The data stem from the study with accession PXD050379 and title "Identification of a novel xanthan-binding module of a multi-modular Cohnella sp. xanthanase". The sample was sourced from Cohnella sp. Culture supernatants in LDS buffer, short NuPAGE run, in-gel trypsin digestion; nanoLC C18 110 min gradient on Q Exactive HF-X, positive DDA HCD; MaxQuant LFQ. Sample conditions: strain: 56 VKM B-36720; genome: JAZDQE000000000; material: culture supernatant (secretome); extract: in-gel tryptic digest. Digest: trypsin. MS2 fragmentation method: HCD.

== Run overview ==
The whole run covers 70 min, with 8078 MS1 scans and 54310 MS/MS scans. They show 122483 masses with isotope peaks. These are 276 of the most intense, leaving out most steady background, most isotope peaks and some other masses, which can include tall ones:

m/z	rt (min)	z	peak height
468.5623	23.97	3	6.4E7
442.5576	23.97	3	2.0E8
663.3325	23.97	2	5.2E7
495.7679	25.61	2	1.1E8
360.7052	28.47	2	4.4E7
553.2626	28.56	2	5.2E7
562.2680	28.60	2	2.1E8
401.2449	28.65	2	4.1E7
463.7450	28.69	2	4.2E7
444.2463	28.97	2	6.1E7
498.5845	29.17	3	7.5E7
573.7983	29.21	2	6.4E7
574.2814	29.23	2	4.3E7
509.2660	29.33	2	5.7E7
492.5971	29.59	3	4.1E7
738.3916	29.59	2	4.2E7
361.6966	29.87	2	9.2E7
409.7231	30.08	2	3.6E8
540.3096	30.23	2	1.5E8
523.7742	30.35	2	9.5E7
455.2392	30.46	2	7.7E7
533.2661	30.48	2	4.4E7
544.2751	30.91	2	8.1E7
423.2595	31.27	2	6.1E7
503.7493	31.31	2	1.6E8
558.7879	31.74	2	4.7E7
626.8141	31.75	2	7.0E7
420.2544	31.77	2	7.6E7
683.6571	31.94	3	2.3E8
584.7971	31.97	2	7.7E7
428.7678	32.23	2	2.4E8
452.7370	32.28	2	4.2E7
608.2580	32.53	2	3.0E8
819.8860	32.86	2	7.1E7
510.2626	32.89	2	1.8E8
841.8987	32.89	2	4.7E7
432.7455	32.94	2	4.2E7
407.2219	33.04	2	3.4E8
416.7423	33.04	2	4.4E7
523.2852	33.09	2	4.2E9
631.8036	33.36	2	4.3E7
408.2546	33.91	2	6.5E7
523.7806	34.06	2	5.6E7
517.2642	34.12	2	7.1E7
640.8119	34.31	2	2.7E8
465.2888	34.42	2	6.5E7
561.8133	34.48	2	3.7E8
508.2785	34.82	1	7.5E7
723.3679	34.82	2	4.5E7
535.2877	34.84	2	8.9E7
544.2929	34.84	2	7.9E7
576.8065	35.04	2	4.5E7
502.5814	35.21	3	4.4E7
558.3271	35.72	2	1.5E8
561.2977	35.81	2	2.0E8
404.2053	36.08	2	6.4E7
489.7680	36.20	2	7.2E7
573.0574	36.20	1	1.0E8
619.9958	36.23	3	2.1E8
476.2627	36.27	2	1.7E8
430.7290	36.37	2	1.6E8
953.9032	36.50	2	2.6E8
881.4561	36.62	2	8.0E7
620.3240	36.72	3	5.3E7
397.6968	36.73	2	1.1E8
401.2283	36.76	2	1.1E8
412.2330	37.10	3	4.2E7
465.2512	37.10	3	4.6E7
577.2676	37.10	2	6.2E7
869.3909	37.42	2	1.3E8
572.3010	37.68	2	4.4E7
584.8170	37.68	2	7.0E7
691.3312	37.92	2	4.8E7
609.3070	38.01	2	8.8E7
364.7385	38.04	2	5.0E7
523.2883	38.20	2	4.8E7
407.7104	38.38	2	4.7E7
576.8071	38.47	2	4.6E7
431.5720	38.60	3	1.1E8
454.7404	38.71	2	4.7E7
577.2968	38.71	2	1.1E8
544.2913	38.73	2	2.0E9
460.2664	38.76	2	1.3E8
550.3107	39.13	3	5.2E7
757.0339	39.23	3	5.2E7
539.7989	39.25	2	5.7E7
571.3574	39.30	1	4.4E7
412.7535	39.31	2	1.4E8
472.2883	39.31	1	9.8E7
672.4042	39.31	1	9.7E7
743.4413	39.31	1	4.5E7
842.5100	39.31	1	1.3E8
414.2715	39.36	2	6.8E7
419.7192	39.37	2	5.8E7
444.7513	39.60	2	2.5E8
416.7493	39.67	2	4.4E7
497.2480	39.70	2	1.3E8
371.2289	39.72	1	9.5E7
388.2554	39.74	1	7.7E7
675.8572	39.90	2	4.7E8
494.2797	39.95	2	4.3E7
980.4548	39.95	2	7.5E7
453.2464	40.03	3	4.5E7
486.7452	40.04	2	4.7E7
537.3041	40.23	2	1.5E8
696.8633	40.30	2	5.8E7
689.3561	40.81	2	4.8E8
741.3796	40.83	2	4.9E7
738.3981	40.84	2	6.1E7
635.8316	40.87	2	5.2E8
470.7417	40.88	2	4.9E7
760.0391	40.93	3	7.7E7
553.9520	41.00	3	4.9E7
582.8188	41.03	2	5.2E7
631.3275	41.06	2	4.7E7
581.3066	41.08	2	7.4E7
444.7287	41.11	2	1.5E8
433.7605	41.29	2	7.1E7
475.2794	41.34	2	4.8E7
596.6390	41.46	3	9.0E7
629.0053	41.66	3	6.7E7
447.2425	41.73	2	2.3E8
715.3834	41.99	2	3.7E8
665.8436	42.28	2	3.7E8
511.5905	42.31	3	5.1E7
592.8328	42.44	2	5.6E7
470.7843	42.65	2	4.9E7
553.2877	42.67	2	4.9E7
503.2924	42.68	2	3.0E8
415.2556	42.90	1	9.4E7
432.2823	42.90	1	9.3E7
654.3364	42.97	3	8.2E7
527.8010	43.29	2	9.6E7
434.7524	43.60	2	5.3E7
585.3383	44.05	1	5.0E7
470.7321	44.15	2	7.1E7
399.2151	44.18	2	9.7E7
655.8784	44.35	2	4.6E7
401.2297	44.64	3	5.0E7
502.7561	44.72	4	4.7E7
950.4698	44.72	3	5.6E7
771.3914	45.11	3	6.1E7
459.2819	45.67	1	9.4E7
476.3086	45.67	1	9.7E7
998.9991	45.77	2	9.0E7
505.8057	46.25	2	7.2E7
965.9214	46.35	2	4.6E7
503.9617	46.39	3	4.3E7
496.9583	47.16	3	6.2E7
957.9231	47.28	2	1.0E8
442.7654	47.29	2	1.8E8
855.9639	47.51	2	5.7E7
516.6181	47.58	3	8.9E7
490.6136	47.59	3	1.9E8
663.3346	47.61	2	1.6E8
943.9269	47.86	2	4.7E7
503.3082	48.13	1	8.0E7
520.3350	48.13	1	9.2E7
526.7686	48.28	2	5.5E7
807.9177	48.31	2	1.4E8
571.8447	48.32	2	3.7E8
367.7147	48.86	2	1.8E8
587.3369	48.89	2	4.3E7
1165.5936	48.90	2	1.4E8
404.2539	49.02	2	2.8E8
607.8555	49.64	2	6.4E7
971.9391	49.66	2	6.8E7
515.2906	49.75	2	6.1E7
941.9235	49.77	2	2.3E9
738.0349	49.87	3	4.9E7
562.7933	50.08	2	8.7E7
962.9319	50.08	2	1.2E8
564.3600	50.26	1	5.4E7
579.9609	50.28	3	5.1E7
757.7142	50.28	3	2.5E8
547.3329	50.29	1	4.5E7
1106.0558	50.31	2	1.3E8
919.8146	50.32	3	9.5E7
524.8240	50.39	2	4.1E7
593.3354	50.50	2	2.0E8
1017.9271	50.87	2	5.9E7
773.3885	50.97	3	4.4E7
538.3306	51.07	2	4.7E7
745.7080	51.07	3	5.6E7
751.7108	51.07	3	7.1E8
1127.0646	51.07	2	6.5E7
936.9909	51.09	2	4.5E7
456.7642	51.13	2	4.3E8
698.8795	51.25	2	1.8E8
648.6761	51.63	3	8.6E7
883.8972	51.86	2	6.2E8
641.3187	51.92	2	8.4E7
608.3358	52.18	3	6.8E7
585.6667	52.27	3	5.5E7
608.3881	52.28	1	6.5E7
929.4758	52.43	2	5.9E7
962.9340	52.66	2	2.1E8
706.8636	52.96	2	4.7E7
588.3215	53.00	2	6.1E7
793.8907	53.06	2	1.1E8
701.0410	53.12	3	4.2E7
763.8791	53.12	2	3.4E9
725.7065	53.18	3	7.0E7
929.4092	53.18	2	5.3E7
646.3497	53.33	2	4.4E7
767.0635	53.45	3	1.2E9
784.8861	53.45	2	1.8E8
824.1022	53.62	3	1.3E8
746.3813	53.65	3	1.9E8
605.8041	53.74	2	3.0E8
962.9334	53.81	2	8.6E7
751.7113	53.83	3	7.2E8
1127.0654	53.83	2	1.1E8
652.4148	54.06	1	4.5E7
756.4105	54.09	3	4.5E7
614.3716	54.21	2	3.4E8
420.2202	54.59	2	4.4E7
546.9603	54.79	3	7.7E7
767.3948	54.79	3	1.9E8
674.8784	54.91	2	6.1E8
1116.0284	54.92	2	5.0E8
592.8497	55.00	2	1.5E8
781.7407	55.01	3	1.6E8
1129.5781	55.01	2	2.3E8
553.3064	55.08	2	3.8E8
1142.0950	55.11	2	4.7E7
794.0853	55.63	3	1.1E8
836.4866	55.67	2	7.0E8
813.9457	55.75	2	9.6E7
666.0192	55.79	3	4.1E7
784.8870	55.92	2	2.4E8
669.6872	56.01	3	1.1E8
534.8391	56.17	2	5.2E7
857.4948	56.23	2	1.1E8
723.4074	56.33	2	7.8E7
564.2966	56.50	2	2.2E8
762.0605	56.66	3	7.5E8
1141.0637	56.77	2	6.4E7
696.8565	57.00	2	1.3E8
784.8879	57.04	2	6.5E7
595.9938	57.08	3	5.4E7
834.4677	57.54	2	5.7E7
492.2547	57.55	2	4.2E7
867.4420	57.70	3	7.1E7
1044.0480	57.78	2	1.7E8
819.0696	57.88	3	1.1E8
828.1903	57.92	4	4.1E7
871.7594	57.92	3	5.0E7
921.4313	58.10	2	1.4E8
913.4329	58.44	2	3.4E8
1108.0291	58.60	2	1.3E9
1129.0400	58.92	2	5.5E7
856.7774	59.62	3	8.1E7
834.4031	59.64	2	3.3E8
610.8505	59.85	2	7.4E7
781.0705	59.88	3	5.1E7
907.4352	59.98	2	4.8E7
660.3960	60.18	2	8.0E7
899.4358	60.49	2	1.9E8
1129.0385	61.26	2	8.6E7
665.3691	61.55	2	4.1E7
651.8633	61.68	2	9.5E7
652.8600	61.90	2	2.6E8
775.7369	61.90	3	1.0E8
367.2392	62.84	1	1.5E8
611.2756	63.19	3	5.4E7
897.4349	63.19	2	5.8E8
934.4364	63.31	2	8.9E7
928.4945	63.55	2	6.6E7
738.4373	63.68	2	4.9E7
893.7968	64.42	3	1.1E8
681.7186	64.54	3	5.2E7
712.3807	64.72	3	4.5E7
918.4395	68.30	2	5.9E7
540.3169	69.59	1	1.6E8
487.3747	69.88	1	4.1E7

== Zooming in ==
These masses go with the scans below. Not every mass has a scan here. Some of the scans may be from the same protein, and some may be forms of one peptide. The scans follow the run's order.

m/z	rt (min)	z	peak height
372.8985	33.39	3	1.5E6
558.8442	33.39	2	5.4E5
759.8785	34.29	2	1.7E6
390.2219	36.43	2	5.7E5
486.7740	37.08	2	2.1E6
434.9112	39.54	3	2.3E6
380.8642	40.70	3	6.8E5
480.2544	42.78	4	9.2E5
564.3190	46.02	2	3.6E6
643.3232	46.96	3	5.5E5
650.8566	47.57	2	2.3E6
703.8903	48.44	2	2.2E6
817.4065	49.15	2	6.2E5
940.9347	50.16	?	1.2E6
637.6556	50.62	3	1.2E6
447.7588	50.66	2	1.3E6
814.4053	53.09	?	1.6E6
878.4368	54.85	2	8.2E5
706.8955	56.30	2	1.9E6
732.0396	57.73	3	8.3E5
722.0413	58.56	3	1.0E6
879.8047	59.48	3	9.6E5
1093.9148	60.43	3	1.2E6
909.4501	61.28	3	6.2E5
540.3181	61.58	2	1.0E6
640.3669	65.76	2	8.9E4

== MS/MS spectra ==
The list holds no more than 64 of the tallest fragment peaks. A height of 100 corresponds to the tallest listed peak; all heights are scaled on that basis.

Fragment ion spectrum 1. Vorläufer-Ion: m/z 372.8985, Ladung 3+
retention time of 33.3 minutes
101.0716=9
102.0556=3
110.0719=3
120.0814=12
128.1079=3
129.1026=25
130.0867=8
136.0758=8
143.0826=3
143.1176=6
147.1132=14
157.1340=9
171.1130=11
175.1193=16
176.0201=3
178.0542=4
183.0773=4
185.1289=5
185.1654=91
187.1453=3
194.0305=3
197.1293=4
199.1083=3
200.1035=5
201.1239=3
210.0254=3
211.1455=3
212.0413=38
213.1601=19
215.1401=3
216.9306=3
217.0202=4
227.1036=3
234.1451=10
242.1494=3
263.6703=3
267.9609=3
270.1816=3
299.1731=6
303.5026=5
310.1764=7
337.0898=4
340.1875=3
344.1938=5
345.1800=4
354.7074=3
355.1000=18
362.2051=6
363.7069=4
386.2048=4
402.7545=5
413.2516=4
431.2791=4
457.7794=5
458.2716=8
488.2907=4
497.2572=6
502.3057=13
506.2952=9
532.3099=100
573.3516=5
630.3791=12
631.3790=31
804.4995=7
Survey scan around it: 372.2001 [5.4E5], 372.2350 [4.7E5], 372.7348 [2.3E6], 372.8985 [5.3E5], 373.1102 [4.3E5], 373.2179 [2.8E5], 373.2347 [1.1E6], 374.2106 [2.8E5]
Peak labels: 147.1132 is y1 +K | 310.1764 is y2 +Y | 506.2952 is y4 +PV | 804.4995 is y7 +GLK | 402.7545 is y7²⁺ | 502.3057 is y9²⁺ +AQ | 185.1289 is b2 +LA | 129.1026 is y1-H2O | 130.0867 is y1-NH3 | 488.2907 is y4-H2O | 458.2716 is y8-NH3²⁺ | 157.1340 is a2 | 101.0716 is Imm-Q | 136.0758 is Imm-Y
Candidate peptides:
- LAQGLKPVYK, probability 90%
Protein: Carbamoyl phosphate synthase large chain (carB, A0ABT6TIZ2, Cohnella hashimotonis)

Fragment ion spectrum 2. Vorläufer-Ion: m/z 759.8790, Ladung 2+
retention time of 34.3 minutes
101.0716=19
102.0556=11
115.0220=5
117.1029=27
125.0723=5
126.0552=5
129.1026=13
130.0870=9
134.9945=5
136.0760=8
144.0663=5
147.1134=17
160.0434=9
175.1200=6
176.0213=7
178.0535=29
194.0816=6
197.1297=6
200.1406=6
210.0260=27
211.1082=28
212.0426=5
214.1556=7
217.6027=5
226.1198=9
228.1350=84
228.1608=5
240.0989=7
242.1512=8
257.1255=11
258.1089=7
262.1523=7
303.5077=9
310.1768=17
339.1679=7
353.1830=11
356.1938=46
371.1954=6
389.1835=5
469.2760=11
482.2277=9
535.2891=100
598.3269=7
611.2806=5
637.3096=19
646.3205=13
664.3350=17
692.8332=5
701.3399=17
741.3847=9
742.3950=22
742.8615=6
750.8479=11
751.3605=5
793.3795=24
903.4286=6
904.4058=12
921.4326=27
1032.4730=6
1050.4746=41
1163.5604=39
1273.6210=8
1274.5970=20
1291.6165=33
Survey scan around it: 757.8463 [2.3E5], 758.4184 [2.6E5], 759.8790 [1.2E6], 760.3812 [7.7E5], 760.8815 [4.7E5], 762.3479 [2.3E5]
Peak labels: 147.1134 is y1 +K | 310.1768 is y2 +Y | 535.2891 is y4 +PQ | 664.3350 is y5 +E | 793.3795 is y6 +E | 921.4326 is y7 +Q | 1050.4746 is y8 +E | 1163.5604 is y9 +L | 1291.6165 is y10 +Q | 646.3205 is y10²⁺ | 228.1350 is b2 +VQ | 356.1938 is b3 +Q | 469.2760 is b4 +L | 598.3269 is b5 +E | 129.1026 is y1-H2O | 130.0870 is y1-NH3 | 903.4286 is y7-H2O | 904.4058 is y7-NH3 | 1032.4730 is y8-H2O | 1273.6210 is y10-H2O | 1274.5970 is y10-NH3 | 637.3096 is y10-H2O²⁺ | 701.3399 is y11-H2O²⁺ | 211.1082 is b2-NH3 | 339.1679 is b3-NH3 | 200.1406 is a2 | 751.3605 is precursor-NH3²⁺ | 214.1556 is internal-QL-CO | 226.1198 is internal-PQ | 240.0989 is internal-EQ-H2O | 242.1512 is internal-QL | 257.1255 is internal-QQ | 258.1089 is internal-EQ | 353.1830 is internal-QLE-H2O | 371.1954 is internal-QLE | 389.1835 is internal-PQY | 101.0716 is Imm-Q | 102.0556 is Imm-E | 136.0760 is Imm-Y
Candidate peptides:
- VQQLEQEEPQYK, probability 99%
Protein: DUF1657 domain-containing protein (KB449_28365, A0ABT6TPX9, Cohnella hashimotonis)

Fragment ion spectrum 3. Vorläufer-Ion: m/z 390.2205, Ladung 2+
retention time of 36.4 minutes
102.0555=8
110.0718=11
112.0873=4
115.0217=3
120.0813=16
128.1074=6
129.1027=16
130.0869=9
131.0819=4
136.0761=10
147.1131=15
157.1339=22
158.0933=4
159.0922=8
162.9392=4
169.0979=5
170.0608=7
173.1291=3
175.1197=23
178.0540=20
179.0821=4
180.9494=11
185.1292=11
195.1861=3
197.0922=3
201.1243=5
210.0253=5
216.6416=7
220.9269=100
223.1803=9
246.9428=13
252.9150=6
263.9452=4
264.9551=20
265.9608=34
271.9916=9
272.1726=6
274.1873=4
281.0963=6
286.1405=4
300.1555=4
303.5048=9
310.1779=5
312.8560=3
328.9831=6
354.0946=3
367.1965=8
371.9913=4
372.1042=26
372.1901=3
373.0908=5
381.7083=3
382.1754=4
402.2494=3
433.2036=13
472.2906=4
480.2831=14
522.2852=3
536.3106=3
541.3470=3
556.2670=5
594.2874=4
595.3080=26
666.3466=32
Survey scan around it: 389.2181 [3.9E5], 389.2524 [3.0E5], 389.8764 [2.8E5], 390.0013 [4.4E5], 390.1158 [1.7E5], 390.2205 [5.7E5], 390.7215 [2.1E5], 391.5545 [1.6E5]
Peak labels: 147.1131 is y1 +K | 310.1779 is y2 +Y | 367.1965 is y3 +G | 480.2831 is y4 +L | 595.3080 is y5 +D | 666.3466 is y6 +A | 185.1292 is b2 +LA | 300.1555 is b3 +D | 129.1027 is y1-H2O | 130.0869 is y1-NH3 | 157.1339 is a2 | 381.7083 is precursor-NH3²⁺ | 286.1405 is internal-DLG | 136.0761 is Imm-Y
Candidate peptides:
- LADLGYK, probability 95%
Protein: Carbamoyl phosphate synthase large chain (carB, A0ABT6TIZ2, Cohnella hashimotonis)

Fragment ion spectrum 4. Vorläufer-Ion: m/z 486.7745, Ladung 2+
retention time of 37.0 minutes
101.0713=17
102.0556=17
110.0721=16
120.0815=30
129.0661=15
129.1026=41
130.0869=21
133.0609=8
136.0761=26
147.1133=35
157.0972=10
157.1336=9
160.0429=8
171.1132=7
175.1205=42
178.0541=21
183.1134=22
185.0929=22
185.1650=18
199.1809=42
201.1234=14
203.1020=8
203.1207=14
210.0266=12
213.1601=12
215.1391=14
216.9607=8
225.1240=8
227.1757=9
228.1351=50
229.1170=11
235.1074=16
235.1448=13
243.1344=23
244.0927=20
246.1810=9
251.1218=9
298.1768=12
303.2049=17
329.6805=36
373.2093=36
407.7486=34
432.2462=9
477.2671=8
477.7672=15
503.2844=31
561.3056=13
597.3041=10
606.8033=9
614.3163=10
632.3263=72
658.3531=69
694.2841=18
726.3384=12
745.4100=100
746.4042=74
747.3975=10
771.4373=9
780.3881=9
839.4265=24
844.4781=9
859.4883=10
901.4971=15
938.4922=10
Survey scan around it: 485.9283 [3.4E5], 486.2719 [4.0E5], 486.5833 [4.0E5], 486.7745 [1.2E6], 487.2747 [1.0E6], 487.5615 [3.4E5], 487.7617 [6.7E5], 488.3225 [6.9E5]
Peak labels: 147.1133 is y1 +K | 246.1810 is y2 +V | 303.2049 is y3 +G | 432.2462 is y4 +E | 503.2844 is y5 +A | 632.3263 is y6 +E | 745.4100 is y7 +L | 373.2093 is y7²⁺ | 844.4781 is y8 +V | 901.4971 is y9 +G | 129.0661 is b2 +AG | 228.1351 is b3 +V | 129.1026 is y1-H2O | 130.0869 is y1-NH3 | 614.3163 is y6-H2O | 101.0713 is a2 | 477.7672 is precursor-H2O²⁺ | 102.0556 is Imm-E
Candidate peptides:
- AGVLEAEGVK, probability 99%
Protein: Carbamoyl phosphate synthase large chain (carB, A0ABT6TIZ2, Cohnella hashimotonis)
Likely also present: LDQYVLESHPEK (3+, m/z 486.58): 229.1170 is b2 | 597.3041 is y5 | 726.3384 is y6 | 839.4265 is y7 | 938.4922 is y8

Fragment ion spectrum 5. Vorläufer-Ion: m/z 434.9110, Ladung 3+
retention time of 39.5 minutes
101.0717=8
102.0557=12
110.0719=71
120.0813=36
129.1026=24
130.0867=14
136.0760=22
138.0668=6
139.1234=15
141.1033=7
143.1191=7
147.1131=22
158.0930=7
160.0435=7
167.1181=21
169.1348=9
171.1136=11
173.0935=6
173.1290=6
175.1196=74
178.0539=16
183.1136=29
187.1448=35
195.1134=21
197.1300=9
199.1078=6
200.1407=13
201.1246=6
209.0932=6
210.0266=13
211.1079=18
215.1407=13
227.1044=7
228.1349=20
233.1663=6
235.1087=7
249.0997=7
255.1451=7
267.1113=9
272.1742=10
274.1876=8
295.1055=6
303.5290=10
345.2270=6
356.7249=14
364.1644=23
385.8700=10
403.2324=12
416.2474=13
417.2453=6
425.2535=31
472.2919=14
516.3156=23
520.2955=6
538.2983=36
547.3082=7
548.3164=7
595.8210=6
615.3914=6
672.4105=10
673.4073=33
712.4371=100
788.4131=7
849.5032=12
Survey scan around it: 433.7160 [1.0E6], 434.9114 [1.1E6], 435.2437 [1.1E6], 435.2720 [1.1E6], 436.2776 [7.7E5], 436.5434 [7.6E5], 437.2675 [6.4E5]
Peak labels: 175.1196 is y1 +R | 403.2324 is y3 +ID | 516.3156 is y4 +L | 615.3914 is y5 +V | 712.4371 is y6 +P | 356.7249 is y6²⁺ | 849.5032 is y7 +H | 425.2535 is y7²⁺ | 538.2983 is y9²⁺ +PE | 228.1349 is b2 +IN | 158.0930 is y1-NH3 | 416.2474 is y7-H2O²⁺ | 211.1079 is b2-NH3 | 200.1407 is a2 | 169.1348 is internal-PV-CO | 197.1300 is internal-PV | 199.1078 is internal-PE-CO | 209.0932 is internal-PE-H2O | 227.1044 is internal-PE | 249.0997 is internal-EH-H2O | 267.1113 is internal-EH | 364.1644 is internal-PEH | 102.0557 is Imm-E | 110.0719 is Imm-H
Candidate peptides:
- INPEHPVLIDR, probability 99%
Protein: Carbamoyl phosphate synthase large chain (carB, A0ABT6TIZ2, Cohnella hashimotonis)

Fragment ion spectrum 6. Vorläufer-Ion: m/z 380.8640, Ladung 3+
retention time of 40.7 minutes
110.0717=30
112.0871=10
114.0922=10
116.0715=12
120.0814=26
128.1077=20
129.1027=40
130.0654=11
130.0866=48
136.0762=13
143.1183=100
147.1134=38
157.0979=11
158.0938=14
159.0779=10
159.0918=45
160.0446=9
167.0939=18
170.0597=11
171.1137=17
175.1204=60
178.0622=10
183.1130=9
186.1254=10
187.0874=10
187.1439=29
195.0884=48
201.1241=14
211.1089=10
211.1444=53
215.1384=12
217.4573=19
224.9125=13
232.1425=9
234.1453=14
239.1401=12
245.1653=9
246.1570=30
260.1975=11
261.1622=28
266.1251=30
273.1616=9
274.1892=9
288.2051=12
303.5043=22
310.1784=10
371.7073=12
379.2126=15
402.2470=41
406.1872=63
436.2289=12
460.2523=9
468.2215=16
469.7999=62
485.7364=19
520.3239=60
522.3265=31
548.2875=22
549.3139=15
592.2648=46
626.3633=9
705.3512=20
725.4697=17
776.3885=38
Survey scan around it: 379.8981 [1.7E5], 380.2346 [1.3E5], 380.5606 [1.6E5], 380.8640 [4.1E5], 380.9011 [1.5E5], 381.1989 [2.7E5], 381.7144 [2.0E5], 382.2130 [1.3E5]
Peak labels: 175.1204 is y1 +R | 246.1570 is y2 +A | 406.1872 is y3 +C[Carbamidomethyl] | 592.2648 is y4 +W | 705.3512 is y5 +I | 776.3885 is y6 +A | 485.7364 is y8²⁺ +GH | 171.1137 is b2 +GL | 436.2289 is b5 +GHA | 549.3139 is b6 +I | 158.0938 is y1-NH3 | 143.1183 is a2 | 266.1251 is internal-GHA | 379.2126 is internal-LGHA | 110.0717 is Imm-H | 112.0871 is Imm-R-NH3 | 159.0918 is Imm-W
Candidate peptides:
- GLGHAIWC[Carbamidomethyl]AR, probability 99%
Protein: UTP--glucose-1-phosphate uridylyltransferase (galU, A0ABT6TWU1, Cohnella hashimotonis)

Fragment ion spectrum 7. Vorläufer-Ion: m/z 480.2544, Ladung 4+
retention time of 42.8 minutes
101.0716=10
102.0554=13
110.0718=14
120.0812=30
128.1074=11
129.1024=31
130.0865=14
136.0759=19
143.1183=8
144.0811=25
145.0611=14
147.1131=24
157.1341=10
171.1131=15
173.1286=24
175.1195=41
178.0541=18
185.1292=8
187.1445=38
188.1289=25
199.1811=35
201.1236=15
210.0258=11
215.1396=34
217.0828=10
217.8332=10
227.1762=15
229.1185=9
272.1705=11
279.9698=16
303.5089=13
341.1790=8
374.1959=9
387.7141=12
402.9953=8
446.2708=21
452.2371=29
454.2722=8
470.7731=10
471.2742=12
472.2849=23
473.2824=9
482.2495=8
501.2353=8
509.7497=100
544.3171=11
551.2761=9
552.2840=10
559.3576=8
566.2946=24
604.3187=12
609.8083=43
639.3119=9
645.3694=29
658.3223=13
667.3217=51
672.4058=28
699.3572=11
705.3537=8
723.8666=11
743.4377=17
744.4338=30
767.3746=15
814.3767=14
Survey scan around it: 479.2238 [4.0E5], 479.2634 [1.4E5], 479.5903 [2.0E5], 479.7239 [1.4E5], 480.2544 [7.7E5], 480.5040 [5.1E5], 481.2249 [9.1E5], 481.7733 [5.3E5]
Peak labels: 175.1195 is y1 +R | 387.7141 is y6²⁺ | 452.2371 is y7²⁺ +E | 509.7497 is y8²⁺ +D | 566.2946 is y9²⁺ +I | 609.8083 is y10²⁺ +S | 667.3217 is y11²⁺ +D | 723.8666 is y12²⁺ +L | 767.3746 is y13²⁺ +S | 227.1762 is b2 +IL | 501.2353 is y8-NH3²⁺ | 658.3223 is y11-H2O²⁺ | 454.2722 is b5-H2O | 199.1811 is a2 | 102.0554 is Imm-E
Candidate peptides:
- ILGTSLDSIDEAEDRKR, probability 99%
Protein: Carbamoyl phosphate synthase large chain (carB, A0ABT6TIZ2, Cohnella hashimotonis)

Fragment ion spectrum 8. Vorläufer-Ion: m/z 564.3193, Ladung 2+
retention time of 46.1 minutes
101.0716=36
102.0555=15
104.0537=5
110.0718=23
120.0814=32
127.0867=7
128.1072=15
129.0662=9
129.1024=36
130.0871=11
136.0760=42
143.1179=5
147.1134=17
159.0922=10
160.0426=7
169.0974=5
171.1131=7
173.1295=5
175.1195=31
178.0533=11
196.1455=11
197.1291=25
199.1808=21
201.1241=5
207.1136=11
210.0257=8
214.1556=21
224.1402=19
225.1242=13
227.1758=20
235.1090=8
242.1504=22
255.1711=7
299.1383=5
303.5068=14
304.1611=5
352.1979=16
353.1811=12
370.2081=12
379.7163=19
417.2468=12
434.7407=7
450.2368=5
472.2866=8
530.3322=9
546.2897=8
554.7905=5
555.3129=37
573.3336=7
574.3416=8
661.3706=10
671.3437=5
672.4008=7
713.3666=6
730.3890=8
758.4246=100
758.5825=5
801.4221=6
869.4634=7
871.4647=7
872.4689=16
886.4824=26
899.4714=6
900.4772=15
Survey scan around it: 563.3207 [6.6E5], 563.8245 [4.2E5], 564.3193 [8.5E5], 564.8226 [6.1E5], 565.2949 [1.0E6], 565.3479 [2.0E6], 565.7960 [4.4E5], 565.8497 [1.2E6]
Peak labels: 175.1195 is y1 +R | 304.1611 is y2 +E | 417.2468 is y3 +I | 530.3322 is y4 +L | 661.3706 is y5 +M | 758.4246 is y6 +P | 379.7163 is y6²⁺ | 886.4824 is y7 +Q | 242.1504 is b2 +QL | 370.2081 is b3 +Q | 869.4634 is y7-NH3 | 434.7407 is y7-H2O²⁺ | 224.1402 is b2-H2O | 225.1242 is b2-NH3 | 352.1979 is b3-H2O | 353.1811 is b3-NH3 | 450.2368 is b4-NH3 | 101.0716 is a1 | 214.1556 is a2 | 555.3129 is precursor-H2O²⁺ | 199.1808 is internal-LI-CO | 227.1758 is internal-LI | 102.0555 is Imm-E | 104.0537 is Imm-M
Candidate peptides:
- QLQPMLIER, probability 99%
Protein: Dipicolinate synthase subunit B (KB449_14360, A0ABT6THU7, Cohnella hashimotonis)

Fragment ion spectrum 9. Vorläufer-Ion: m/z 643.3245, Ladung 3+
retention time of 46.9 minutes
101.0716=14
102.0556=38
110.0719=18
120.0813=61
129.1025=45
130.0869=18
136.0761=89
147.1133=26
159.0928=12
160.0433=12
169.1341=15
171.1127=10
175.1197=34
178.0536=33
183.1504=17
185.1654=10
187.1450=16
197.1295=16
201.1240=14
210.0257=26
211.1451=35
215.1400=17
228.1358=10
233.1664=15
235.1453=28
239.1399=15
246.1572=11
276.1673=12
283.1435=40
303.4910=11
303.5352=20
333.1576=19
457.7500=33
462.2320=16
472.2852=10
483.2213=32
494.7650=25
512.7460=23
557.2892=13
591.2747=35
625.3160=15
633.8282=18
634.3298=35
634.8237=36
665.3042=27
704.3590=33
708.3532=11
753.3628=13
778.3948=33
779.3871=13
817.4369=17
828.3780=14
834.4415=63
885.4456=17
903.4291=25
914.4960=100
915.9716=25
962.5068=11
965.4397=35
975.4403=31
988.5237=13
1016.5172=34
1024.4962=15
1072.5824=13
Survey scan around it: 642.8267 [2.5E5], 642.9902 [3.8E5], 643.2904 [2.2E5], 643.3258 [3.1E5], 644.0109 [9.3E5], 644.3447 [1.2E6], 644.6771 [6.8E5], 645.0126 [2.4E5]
Peak labels: 147.1133 is y1 +K | 708.3532 is y7 | 965.4397 is y9 +PC[Carbamidomethyl] | 483.2213 is y9²⁺ | 665.3042 is b5 | 333.1576 is b5²⁺ | 778.3948 is b6 +I | 962.5068 is b8 +IA | 129.1025 is y1-H2O | 130.0869 is y1-NH3 | 159.0928 is y3-H2O²⁺ | 120.0813 is Imm-F
Candidate peptides:
- RFDVM[Oxidation]IIAPC[Carbamidomethyl]TGNTTSK at M+1, probability 55%
Protein: Dipicolinate synthase subunit B (KB449_14360, A0ABT6THU7, Cohnella hashimotonis), if the peptide is right

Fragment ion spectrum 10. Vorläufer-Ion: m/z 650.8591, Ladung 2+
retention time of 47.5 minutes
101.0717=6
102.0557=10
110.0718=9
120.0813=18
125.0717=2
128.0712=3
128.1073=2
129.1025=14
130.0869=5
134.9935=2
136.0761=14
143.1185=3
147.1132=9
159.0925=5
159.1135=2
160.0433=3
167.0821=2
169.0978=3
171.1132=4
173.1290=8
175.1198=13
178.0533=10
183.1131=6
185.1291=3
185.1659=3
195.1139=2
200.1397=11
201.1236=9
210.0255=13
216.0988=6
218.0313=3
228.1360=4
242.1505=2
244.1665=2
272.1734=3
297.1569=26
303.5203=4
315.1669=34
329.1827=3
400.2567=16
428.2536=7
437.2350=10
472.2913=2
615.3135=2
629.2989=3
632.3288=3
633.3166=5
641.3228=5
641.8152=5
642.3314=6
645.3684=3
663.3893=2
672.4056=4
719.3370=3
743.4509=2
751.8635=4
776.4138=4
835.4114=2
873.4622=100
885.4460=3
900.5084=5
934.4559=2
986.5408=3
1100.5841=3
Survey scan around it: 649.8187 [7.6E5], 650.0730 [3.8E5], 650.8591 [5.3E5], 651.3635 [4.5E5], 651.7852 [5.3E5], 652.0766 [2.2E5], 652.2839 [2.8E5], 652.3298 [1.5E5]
Peak labels: 175.1198 is y1 +R | 645.3684 is y6 | 776.4138 is y7 +M | 873.4622 is y8 +P | 437.2350 is y8²⁺ | 986.5408 is y9 +I | 1100.5841 is y10 +N | 201.1236 is b2 +VT | 315.1669 is b3 +N | 428.2536 is b4 +I | 183.1131 is b2-H2O | 297.1569 is b3-H2O | 173.1290 is a2 | 400.2567 is a4 | 185.1291 is internal-LA | 200.1397 is internal-NI-CO | 216.0988 is internal-TN | 228.1360 is internal-NI | 329.1827 is internal-TNI
Candidate peptides:
- VTNIPMANLATR, probability 90%
Protein: Carbamoyl phosphate synthase large chain (carB, A0ABT6TIZ2, Cohnella hashimotonis)

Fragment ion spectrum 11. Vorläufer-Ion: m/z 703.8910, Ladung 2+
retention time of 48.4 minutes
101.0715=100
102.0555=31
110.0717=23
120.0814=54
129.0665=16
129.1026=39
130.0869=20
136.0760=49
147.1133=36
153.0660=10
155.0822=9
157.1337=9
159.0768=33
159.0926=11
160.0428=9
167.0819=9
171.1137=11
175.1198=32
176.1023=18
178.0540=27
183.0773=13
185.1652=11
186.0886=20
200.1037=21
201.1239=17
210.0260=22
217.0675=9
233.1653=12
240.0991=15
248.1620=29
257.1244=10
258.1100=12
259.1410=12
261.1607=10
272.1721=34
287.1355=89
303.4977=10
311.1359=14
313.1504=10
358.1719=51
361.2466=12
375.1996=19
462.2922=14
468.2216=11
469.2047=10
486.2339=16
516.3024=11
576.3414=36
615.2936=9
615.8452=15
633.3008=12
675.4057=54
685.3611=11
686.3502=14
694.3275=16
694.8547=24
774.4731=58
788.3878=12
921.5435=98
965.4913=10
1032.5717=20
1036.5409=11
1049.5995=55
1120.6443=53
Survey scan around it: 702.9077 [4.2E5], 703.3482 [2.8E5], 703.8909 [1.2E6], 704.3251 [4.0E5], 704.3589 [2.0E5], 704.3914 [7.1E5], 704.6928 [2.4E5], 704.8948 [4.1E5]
Peak labels: 147.1133 is y1 +K | 248.1620 is y2 +T | 361.2466 is y3 +L | 462.2922 is y4 +T | 576.3414 is y5 +N | 675.4057 is y6 +V | 774.4731 is y7 +V | 921.5435 is y8 +F | 1049.5995 is y9 +Q | 1120.6443 is y10 +A | 159.0768 is b2 +TG | 287.1355 is b3 +Q | 358.1719 is b4 +A | 486.2339 is b5 +Q | 633.3008 is b6 +F | 129.1026 is y1-H2O | 130.0869 is y1-NH3 | 1032.5717 is y9-NH3 | 516.3024 is y9-H2O²⁺ | 615.8452 is y11-H2O²⁺ | 468.2216 is b5-H2O | 469.2047 is b5-NH3 | 615.2936 is b6-H2O | 259.1410 is a3 | 186.0886 is internal-GQ | 200.1037 is internal-QA | 257.1244 is internal-GQA | 101.0715 is Imm-Q | 120.0814 is Imm-F
Candidate peptides:
- TGQAQFVVNTLTK, probability 99%
Protein: Carbamoyl phosphate synthase large chain (carB, A0ABT6TIZ2, Cohnella hashimotonis)

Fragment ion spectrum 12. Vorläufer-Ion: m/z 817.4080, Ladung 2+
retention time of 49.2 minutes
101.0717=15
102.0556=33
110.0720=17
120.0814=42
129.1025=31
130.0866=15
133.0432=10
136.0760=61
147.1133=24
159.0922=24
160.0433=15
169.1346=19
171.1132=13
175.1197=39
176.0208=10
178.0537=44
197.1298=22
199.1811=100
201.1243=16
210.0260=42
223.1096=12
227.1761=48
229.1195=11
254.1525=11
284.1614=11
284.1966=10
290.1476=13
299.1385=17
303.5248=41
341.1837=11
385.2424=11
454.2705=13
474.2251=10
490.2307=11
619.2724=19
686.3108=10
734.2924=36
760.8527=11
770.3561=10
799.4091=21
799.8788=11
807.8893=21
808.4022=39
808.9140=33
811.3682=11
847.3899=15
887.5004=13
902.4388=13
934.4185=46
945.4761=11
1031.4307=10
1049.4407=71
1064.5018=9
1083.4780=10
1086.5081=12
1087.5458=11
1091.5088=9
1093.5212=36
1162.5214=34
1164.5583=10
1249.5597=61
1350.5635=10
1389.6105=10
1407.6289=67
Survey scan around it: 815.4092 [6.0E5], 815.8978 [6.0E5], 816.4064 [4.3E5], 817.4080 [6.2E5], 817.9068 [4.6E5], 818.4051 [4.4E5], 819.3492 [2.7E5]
Peak labels: 175.1197 is y1 +R | 290.1476 is y2 +D | 490.2307 is y4 +AE | 619.2724 is y5 +E | 734.2924 is y6 +D | 847.3899 is y7 +I | 934.4185 is y8 +S | 1049.4407 is y9 +D | 1162.5214 is y10 +L | 1249.5597 is y11 +S | 1407.6289 is y13 +GT | 760.8527 is y14²⁺ +L | 227.1761 is b2 +IL | 284.1966 is b3 +G | 385.2424 is b4 +T | 1031.4307 is y9-H2O | 1389.6105 is y13-H2O | 454.2705 is b5-H2O | 199.1811 is a2 | 808.4022 is precursor-H2O²⁺ | 171.1132 is internal-LG | 201.1243 is internal-SL | 229.1195 is internal-LD | 102.0556 is Imm-E
Candidate peptides:
- ILGTSLDSIDEAEDR, probability 99%
Protein: Carbamoyl phosphate synthase large chain (carB, A0ABT6TIZ2, Cohnella hashimotonis)

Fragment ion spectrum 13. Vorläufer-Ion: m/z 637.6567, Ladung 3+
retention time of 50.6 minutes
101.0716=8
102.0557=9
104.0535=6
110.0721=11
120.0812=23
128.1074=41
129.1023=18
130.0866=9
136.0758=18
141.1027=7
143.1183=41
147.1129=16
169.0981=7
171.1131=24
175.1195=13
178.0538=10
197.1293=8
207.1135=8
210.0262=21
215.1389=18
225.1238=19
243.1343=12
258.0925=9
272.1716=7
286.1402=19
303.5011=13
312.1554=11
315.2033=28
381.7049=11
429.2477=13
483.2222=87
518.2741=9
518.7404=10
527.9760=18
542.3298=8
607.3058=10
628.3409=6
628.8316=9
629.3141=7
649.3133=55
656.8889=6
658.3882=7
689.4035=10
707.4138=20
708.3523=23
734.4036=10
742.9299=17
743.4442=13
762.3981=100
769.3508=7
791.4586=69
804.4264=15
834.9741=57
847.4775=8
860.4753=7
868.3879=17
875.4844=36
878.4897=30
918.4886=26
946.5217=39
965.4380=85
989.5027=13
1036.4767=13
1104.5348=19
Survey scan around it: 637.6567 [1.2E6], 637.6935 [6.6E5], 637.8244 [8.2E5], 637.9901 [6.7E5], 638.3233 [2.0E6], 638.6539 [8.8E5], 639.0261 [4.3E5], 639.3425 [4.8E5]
Peak labels: 147.1129 is y1 +K | 607.3058 is y6 | 708.3523 is y7 +T | 868.3879 is y8 +C[Carbamidomethyl] | 965.4380 is y9 +P | 483.2222 is y9²⁺ | 1036.4767 is y10 +A | 518.7404 is y10²⁺ | 518.2741 is b4 | 649.3133 is b5 +M | 762.3981 is b6 +I | 381.7049 is b6²⁺ | 875.4844 is b7 +I | 946.5217 is b8 +A | 129.1023 is y1-H2O | 130.0866 is y1-NH3 | 734.4036 is a6 | 141.1027 is internal-AP-CO | 169.0981 is internal-AP | 258.0925 is internal-PC[Carbamidomethyl] | 104.0535 is Imm-M | 120.0812 is Imm-F
Candidate peptides:
- RFDVMIIAPC[Carbamidomethyl]TGNTTSK, probability 99%
Protein: Dipicolinate synthase subunit B (KB449_14360, A0ABT6THU7, Cohnella hashimotonis)

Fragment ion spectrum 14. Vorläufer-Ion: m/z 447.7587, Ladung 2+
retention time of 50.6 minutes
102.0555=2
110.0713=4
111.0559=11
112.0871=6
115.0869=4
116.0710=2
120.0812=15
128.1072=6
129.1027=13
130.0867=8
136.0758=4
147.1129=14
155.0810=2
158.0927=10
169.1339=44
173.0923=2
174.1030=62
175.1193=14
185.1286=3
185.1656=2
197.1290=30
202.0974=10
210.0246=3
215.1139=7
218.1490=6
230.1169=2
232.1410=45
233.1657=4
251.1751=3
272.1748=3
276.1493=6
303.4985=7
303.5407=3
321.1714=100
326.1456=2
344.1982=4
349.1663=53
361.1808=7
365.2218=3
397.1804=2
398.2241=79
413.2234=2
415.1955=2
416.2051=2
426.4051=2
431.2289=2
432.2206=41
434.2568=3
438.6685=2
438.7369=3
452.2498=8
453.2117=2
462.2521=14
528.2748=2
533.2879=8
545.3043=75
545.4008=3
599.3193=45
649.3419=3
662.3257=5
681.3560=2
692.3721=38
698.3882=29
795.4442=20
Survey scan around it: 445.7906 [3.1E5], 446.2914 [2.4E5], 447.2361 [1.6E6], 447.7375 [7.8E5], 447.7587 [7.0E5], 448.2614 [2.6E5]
Peak labels: 147.1129 is y1 +K | 218.1490 is y2 +A | 365.2218 is y3 +F | 452.2498 is y4 +S | 599.3193 is y5 +F | 698.3882 is y6 +V | 795.4442 is y7 +P | 398.2241 is y7²⁺ | 197.1290 is b2 +VP | 129.1027 is y1-H2O | 130.0867 is y1-NH3 | 681.3560 is y6-NH3 | 169.1339 is a2 | 344.1982 is internal-PVF | 431.2289 is internal-PVFS | 453.2117 is internal-FSFA | 120.0812 is Imm-F
Candidate peptides:
- VPVFSFAK, probability 99%
Protein: Carbamoyl phosphate synthase large chain (carB, A0ABT6TIZ2, Cohnella hashimotonis)

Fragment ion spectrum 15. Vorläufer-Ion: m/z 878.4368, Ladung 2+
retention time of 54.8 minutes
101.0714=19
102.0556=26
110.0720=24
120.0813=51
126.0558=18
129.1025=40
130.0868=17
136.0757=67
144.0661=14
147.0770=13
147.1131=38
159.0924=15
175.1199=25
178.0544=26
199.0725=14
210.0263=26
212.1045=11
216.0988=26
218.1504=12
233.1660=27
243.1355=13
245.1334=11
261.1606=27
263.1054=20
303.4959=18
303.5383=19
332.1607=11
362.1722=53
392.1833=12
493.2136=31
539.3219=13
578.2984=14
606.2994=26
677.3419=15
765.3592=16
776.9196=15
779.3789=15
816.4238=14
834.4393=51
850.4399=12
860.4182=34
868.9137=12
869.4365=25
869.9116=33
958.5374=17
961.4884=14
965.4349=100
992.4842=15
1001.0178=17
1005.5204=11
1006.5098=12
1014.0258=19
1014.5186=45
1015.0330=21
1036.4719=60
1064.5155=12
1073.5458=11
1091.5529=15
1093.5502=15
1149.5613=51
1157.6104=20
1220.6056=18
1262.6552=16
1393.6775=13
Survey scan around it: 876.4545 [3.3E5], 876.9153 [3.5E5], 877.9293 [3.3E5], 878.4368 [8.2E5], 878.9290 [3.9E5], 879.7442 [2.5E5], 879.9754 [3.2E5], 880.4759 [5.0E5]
Peak labels: 147.1131 is y1 +K | 965.4349 is y9 | 1036.4719 is y10 +A | 1149.5613 is y11 +I | 1262.6552 is y12 +I | 1393.6775 is y13 +M | 263.1054 is b2 +FD | 362.1722 is b3 +V | 493.2136 is b4 +M | 606.2994 is b5 +I | 129.1025 is y1-H2O | 130.0868 is y1-NH3 | 578.2984 is a5 | 868.9137 is precursor-H2O²⁺ | 120.0813 is Imm-F
Candidate peptides:
- FDVMIIAPC[Carbamidomethyl]TGNTTSK at M+1, probability 90%
Protein: Dipicolinate synthase subunit B (KB449_14360, A0ABT6THU7, Cohnella hashimotonis)

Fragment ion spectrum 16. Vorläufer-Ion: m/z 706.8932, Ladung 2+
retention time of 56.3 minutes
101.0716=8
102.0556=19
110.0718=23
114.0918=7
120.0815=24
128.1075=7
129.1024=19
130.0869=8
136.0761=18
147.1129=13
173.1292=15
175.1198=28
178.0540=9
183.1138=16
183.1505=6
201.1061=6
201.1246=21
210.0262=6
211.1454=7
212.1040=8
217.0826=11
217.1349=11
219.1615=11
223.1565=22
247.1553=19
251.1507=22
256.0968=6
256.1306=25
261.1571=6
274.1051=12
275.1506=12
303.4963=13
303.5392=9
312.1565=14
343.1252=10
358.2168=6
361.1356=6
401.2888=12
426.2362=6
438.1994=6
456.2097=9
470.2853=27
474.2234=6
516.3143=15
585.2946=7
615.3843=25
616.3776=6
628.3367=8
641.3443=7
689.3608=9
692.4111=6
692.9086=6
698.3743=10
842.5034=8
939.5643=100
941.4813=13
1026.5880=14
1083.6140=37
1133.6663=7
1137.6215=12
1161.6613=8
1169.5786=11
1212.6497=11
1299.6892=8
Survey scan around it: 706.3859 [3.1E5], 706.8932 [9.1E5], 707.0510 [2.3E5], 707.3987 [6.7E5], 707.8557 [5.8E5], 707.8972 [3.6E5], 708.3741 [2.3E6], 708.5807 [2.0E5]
Peak labels: 175.1198 is y1 +R | 401.2888 is y3 +LI | 516.3143 is y4 +D | 615.3843 is y5 +V | 842.5034 is y7 +NI | 939.5643 is y8 +P | 470.2853 is y8²⁺ | 1026.5880 is y9 +S | 1083.6140 is y10 +G | 1212.6497 is y11 +E | 1299.6892 is y12 +S | 201.1246 is b2 +LS | 474.2234 is b5 +EGS | 641.3443 is y12-H2O²⁺ | 183.1138 is b2-H2O | 312.1565 is b3-H2O | 456.2097 is b5-H2O | 173.1292 is a2 | 698.3743 is precursor-NH3²⁺ | 212.1040 is internal-PN | 217.0826 is internal-SE | 274.1051 is internal-SEG | 361.1356 is internal-SEGS | 102.0556 is Imm-E
Candidate peptides:
- LSEGSPNIVDLIR, probability 99%
Protein: Carbamoyl phosphate synthase large chain (carB, A0ABT6TIZ2, Cohnella hashimotonis)

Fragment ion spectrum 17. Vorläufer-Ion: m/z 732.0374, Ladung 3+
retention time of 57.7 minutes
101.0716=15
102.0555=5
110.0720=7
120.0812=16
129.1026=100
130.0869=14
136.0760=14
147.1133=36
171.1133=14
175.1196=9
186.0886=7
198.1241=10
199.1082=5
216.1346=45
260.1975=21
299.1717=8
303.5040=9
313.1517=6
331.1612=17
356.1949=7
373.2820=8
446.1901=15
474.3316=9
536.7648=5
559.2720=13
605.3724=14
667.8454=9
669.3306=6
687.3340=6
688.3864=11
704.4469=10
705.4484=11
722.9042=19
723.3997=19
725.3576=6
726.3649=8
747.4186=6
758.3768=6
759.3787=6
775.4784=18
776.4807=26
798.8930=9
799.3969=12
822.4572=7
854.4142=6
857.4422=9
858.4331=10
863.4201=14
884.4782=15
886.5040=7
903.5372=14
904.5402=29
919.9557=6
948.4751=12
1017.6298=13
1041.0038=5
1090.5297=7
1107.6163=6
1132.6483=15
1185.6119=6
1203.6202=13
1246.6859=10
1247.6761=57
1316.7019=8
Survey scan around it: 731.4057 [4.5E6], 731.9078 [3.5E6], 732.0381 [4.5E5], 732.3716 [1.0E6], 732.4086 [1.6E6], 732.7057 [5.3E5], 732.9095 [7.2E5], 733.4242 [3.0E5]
Peak labels: 175.1196 is y1 +R | 747.4186 is y6 | 884.4782 is y7 +H | 667.8454 is y11²⁺ | 725.3576 is y12²⁺ +D | 798.8930 is y13²⁺ +F | 863.4201 is y14²⁺ +E | 919.9557 is y15²⁺ +I | 948.4751 is y16²⁺ +G | 1041.0038 is y18²⁺ +GQ | 171.1133 is b2 +IG | 299.1717 is b3 +Q | 356.1949 is b4 +G | 854.4142 is y14-H2O²⁺ | 726.3649 is precursor-NH3³⁺ | 101.0716 is Imm-Q | 102.0555 is Imm-E | 110.0720 is Imm-H | 120.0812 is Imm-F | 136.0760 is Imm-Y | 799.3969 is y13²⁺ isotope
Candidate peptides:
- IGQGIEFDYSTVHAVW[Dioxidation]ALR, probability 70%
- IGQGIEFDYSTVHAVW[Dioxidation]AIR, probability 15%
Protein: Carbamoyl phosphate synthase large chain (carB, A0ABT6TIZ2, Cohnella hashimotonis)

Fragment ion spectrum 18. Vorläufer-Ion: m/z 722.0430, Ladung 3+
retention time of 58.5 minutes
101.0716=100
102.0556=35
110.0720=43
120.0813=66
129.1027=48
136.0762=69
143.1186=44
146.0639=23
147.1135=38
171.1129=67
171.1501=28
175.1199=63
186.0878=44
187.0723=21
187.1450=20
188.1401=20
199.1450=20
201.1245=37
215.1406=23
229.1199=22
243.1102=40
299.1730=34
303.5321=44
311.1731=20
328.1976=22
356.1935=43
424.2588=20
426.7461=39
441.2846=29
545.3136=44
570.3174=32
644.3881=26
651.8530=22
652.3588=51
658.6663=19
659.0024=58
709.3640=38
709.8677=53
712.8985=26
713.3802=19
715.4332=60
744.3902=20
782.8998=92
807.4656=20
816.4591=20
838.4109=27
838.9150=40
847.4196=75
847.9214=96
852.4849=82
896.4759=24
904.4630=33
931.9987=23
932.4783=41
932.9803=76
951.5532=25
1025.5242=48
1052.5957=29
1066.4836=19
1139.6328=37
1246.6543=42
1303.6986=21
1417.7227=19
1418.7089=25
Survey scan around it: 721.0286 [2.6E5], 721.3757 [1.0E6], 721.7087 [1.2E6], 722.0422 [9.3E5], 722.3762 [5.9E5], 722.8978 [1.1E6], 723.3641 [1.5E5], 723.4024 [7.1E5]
Peak labels: 175.1199 is y1 +R | 545.3136 is y4 +WAL | 644.3881 is y5 +V | 715.4332 is y6 +A | 852.4849 is y7 +H | 426.7461 is y7²⁺ | 951.5532 is y8 +V | 1052.5957 is y9 +T | 1139.6328 is y10 +S | 570.3174 is y10²⁺ | 651.8530 is y11²⁺ +Y | 1417.7227 is y12 +D | 709.3640 is y12²⁺ | 782.8998 is y13²⁺ +F | 847.4196 is y14²⁺ +E | 932.4783 is y16²⁺ +GI | 171.1129 is b2 +IG | 299.1730 is b3 +Q | 356.1935 is b4 +G | 838.4109 is y14-H2O²⁺ | 838.9150 is y14-NH3²⁺ | 143.1186 is a2 | 328.1976 is a4 | 186.0878 is internal-GQ | 201.1245 is internal-TV | 243.1102 is internal-GQG | 101.0716 is Imm-Q | 102.0556 is Imm-E | 110.0720 is Imm-H | 120.0813 is Imm-F | 136.0762 is Imm-Y | 652.3588 is y11²⁺ isotope | 709.8677 is y12²⁺ isotope | 847.9214 is y14²⁺ isotope | 932.9803 is y16²⁺ isotope
Candidate peptides:
- IGQGIEFDYSTVHAVWALR at M+2, probability 80%
- IGQGIEFDYSTVHAVWAIR at M+2, probability 20%
Protein: Carbamoyl phosphate synthase large chain (carB, A0ABT6TIZ2, Cohnella hashimotonis)

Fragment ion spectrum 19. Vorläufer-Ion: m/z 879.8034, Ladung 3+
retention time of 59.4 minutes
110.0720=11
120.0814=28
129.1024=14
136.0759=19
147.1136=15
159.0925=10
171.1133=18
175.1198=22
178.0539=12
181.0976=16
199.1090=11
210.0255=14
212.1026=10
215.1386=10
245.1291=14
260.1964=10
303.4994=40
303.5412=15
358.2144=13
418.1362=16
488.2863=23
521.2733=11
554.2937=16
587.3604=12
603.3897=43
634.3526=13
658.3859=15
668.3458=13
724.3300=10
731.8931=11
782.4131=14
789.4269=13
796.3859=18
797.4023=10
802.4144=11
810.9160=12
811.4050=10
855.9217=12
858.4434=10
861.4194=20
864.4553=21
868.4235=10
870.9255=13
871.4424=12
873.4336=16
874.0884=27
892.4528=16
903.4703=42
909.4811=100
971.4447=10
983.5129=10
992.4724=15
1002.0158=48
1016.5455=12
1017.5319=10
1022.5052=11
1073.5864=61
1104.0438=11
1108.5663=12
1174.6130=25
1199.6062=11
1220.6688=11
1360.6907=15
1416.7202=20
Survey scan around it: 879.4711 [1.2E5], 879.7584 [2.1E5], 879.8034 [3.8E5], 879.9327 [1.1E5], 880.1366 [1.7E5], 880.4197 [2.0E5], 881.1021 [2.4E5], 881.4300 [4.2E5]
Peak labels: 175.1198 is y1 +R | 488.2863 is y4 +ELA | 587.3604 is y5 +V | 658.3859 is y6 +A | 789.4269 is y7 +M | 903.4703 is y8 +N | 1016.5455 is y9 +L | 1073.5864 is y10 +G | 1174.6130 is y11 +T | 1416.7202 is y14 +GGQ | 864.4553 is y17²⁺ +PTL | 796.3859 is b7 | 909.4811 is b8 +L | 554.2937 is b10²⁺ +PT | 1220.6688 is b11 +L | 731.8931 is b14²⁺ +GGQ | 782.4131 is b15²⁺ +T | 810.9160 is b16²⁺ +G | 892.4528 is b8-NH3 | 802.4144 is b16-NH3²⁺ | 858.4434 is b17-H2O²⁺ | 171.1133 is internal-GL | 181.0976 is internal-PT-H2O | 199.1090 is internal-PT | 215.1386 is internal-TL
Candidate peptides:
- QERPDGLLPTLGGQTGLNMAVELAR at M+1, probability 99%
Protein: Carbamoyl phosphate synthase large chain (carB, A0ABT6TIZ2, Cohnella hashimotonis)

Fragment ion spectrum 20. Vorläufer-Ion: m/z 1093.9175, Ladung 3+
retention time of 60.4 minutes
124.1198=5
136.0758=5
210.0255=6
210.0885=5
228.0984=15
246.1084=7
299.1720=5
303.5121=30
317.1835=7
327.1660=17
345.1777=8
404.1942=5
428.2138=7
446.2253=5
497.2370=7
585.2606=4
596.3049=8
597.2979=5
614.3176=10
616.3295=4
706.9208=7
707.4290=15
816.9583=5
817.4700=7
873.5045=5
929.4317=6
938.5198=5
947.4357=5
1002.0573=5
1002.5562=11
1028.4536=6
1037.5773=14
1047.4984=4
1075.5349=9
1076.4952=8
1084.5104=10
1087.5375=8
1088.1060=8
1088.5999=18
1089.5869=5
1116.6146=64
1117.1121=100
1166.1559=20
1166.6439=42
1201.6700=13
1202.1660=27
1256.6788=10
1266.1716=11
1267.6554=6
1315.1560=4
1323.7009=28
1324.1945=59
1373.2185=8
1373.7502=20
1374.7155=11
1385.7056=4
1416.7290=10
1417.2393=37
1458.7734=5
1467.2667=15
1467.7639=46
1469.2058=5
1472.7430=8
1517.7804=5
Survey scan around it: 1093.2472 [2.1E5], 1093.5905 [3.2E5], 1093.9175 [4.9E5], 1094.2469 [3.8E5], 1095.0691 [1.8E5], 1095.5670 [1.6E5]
Peak labels: 706.9208 is y13²⁺ | 816.9583 is y15²⁺ +GY | 873.5045 is y16²⁺ +L | 1002.0573 is y18²⁺ +QE | 1037.5773 is y19²⁺ +A | 1088.1060 is y20²⁺ +T | 1116.6146 is y21²⁺ +G | 1166.1559 is y22²⁺ +V | 1201.6700 is y23²⁺ +A | 1266.1716 is y24²⁺ +E | 1323.7009 is y25²⁺ +D | 1373.2185 is y26²⁺ +V | 1416.7290 is y27²⁺ +S | 1467.2667 is y28²⁺ +T | 246.1084 is b3 +GST | 345.1777 is b4 +V | 446.2253 is b5 +T | 947.4357 is b10 | 1458.7734 is y28-NH3²⁺ | 228.0984 is b3-H2O | 327.1660 is b4-H2O | 428.2138 is b5-H2O | 614.3176 is b7-H2O | 929.4317 is b10-H2O | 317.1835 is a4 | 136.0758 is Imm-Y | 707.4290 is y13²⁺ isotope | 1002.5562 is y18²⁺ isotope | 1088.5999 is y20²⁺ isotope | 1117.1121 is y21²⁺ isotope | 1202.1660 is y23²⁺ isotope | 1324.1945 is y25²⁺ isotope | 1417.2393 is y27²⁺ isotope | 1467.7639 is y28²⁺ isotope
Candidate peptides:
- GSTVTSVDEAVGTAQELGYPVLVRPSYVLGGR at M+2, probability 90%
Protein: Carbamoyl phosphate synthase large chain (carB, A0ABT6TIZ2, Cohnella hashimotonis)

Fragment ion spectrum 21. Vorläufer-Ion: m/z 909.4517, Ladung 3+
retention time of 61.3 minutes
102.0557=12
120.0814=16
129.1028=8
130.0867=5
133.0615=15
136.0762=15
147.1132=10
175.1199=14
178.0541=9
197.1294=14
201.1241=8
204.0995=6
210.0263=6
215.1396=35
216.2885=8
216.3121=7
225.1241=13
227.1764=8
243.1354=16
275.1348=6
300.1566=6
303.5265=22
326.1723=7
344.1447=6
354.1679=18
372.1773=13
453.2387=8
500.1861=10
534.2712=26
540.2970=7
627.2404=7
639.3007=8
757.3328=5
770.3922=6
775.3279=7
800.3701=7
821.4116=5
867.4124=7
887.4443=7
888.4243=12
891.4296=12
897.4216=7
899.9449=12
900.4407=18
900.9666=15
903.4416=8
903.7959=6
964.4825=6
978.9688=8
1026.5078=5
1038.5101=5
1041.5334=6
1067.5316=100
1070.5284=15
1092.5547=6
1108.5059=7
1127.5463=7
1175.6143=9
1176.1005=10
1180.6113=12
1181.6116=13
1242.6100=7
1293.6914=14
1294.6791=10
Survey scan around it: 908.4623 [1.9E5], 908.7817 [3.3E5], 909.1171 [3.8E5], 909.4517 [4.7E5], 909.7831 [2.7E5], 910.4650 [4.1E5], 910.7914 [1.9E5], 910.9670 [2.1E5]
Peak labels: 175.1199 is y1 +R | 540.2970 is y4 +HVE | 800.3701 is y6 +ME | 1067.5316 is y9 +PGI | 534.2712 is y9²⁺ | 1180.6113 is y10 +I | 1293.6914 is y11 +L | 1127.5463 is y20²⁺ | 243.1354 is b2 +EI | 372.1773 is b3 +E | 770.3922 is b7 | 225.1241 is b2-H2O | 354.1679 is b3-H2O | 453.2387 is b4-H2O | 639.3007 is b6-H2O | 102.0557 is a1 | 215.1396 is a2 | 201.1241 is internal-TV | 227.1764 is internal-LI | 300.1566 is internal-DAI | 344.1447 is internal-EVD | 1181.6116 is y10 isotope
Candidate peptides:
- EIEVDAIC[Carbamidomethyl]DGETVLIPGIMEHVER at M+2, probability 90%
Protein: Carbamoyl phosphate synthase large chain (carB, A0ABT6TIZ2, Cohnella hashimotonis)

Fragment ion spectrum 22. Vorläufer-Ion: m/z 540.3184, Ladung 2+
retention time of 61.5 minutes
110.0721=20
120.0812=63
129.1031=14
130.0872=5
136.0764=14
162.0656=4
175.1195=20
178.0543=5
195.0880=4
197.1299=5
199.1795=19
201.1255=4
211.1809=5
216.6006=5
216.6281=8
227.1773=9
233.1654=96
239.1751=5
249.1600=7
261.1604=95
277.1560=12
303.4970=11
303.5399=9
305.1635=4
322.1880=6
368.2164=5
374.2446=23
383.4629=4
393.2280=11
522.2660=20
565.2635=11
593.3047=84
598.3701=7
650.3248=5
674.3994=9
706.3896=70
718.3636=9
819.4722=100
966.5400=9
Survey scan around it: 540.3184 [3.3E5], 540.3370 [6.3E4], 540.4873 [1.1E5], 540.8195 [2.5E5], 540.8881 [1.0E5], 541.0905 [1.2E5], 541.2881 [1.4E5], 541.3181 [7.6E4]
Peak labels: 175.1195 is y1 +R | 322.1880 is y2 +F | 393.2280 is y3 +A | 522.2660 is y4 +E | 593.3047 is y5 +A | 706.3896 is y6 +I | 819.4722 is y7 +L | 966.5400 is y8 +F | 261.1604 is b2 +LF | 374.2446 is b3 +L | 305.1635 is y2-NH3 | 233.1654 is a2 | 199.1795 is internal-LI-CO | 227.1773 is internal-LI | 120.0812 is Imm-F
Candidate peptides:
- LFLIAEAFR, probability 99%
Protein: Carbamoyl phosphate synthase large chain (carB, A0ABT6TIZ2, Cohnella hashimotonis)

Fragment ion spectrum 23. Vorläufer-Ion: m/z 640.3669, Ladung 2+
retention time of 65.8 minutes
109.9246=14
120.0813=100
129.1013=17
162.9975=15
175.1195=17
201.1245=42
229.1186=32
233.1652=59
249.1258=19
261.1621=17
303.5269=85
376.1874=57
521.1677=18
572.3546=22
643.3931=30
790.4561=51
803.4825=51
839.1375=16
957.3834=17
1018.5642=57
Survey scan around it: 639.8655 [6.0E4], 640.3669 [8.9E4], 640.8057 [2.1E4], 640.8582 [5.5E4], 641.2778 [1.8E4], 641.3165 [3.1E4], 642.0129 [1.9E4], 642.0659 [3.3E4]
Peak labels: 175.1195 is y1 +R | 572.3546 is y6 | 643.3931 is y7 +A | 790.4561 is y8 +F | 1018.5642 is y10 +DL | 261.1621 is b2 +FI | 376.1874 is b3 +D | 233.1652 is a2 | 201.1245 is internal-ID-CO | 229.1186 is internal-ID | 120.0813 is Imm-F
Candidate peptides:
- FIDLFAGIGGLR at M+1, probability 99%
Protein: Cytosine-specific methyltransferase (DFP98_13543, A0A3D9I9V0, Cohnella phaseoli)

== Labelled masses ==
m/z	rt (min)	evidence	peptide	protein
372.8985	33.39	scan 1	LAQGLKPVYK	carB
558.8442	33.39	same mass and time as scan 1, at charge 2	LAQGLKPVYK	carB
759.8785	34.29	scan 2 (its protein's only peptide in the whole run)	VQQLEQEEPQYK	DUF1657 domain-containing protein (A0ABT6TPX9) (rests on one peptide)
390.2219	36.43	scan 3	LADLGYK	carB
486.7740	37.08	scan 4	AGVLEAEGVK	carB
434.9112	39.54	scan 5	INPEHPVLIDR	carB
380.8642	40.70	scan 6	GLGHAIWC[Carbamidomethyl]AR	galU
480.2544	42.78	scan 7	ILGTSLDSIDEAEDRKR	carB
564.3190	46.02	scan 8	QLQPMLIER	Dipicolinate synthase subunit B (A0ABT6THU7)
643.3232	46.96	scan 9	RFDVM[Oxidation]IIAPC[Carbamidomethyl]TGNTTSK at M+1 (uncertain)	Dipicolinate synthase subunit B (A0ABT6THU7), if the peptide is right
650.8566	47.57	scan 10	VTNIPMANLATR	carB
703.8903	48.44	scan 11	TGQAQFVVNTLTK	carB
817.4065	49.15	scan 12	ILGTSLDSIDEAEDR	carB
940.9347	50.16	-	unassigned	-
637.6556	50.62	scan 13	RFDVMIIAPC[Carbamidomethyl]TGNTTSK	Dipicolinate synthase subunit B (A0ABT6THU7)
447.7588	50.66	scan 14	VPVFSFAK	carB
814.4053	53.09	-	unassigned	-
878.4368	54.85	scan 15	FDVMIIAPC[Carbamidomethyl]TGNTTSK at M+1	Dipicolinate synthase subunit B (A0ABT6THU7)
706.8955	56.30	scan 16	LSEGSPNIVDLIR	carB
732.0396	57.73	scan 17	IGQGIEFDYSTVHAVW[Dioxidation]ALR (I or L uncertain)	carB
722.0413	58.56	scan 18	IGQGIEFDYSTVHAVWALR at M+2 (I or L uncertain)	carB
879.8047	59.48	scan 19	QERPDGLLPTLGGQTGLNMAVELAR at M+1	carB
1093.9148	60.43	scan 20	GSTVTSVDEAVGTAQELGYPVLVRPSYVLGGR at M+2	carB
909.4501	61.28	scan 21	EIEVDAIC[Carbamidomethyl]DGETVLIPGIMEHVER at M+2	carB
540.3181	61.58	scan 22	LFLIAEAFR	carB
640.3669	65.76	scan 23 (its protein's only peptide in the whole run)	FIDLFAGIGGLR at M+1	Cytosine-specific methyltransferase (A0A3D9I9V0) (rests on one peptide)

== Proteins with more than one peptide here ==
- Scans 1, 3, 4, 5, 7, 10, 11, 12, 14, 16, 17, 18, 19, 20, 21 and 22: 15 peptides of Carbamoyl phosphate synthase large chain (carB, A0ABT6TIZ2, Cohnella hashimotonis). These scans cover residues 80-114, 432-440, 521-530, 574-592, 663-679, 694-725, 746-756, 762-785, 857-868, 875-881, 895-902 and 997-1022 of its 1071 residues.
- Scans 8, 13 and 15: 3 peptides of Dipicolinate synthase subunit B (KB449_14360, A0ABT6THU7, Cohnella hashimotonis). These scans cover residues 84-100 and 186-194 of its 198 residues. Scan 9 may belong here too.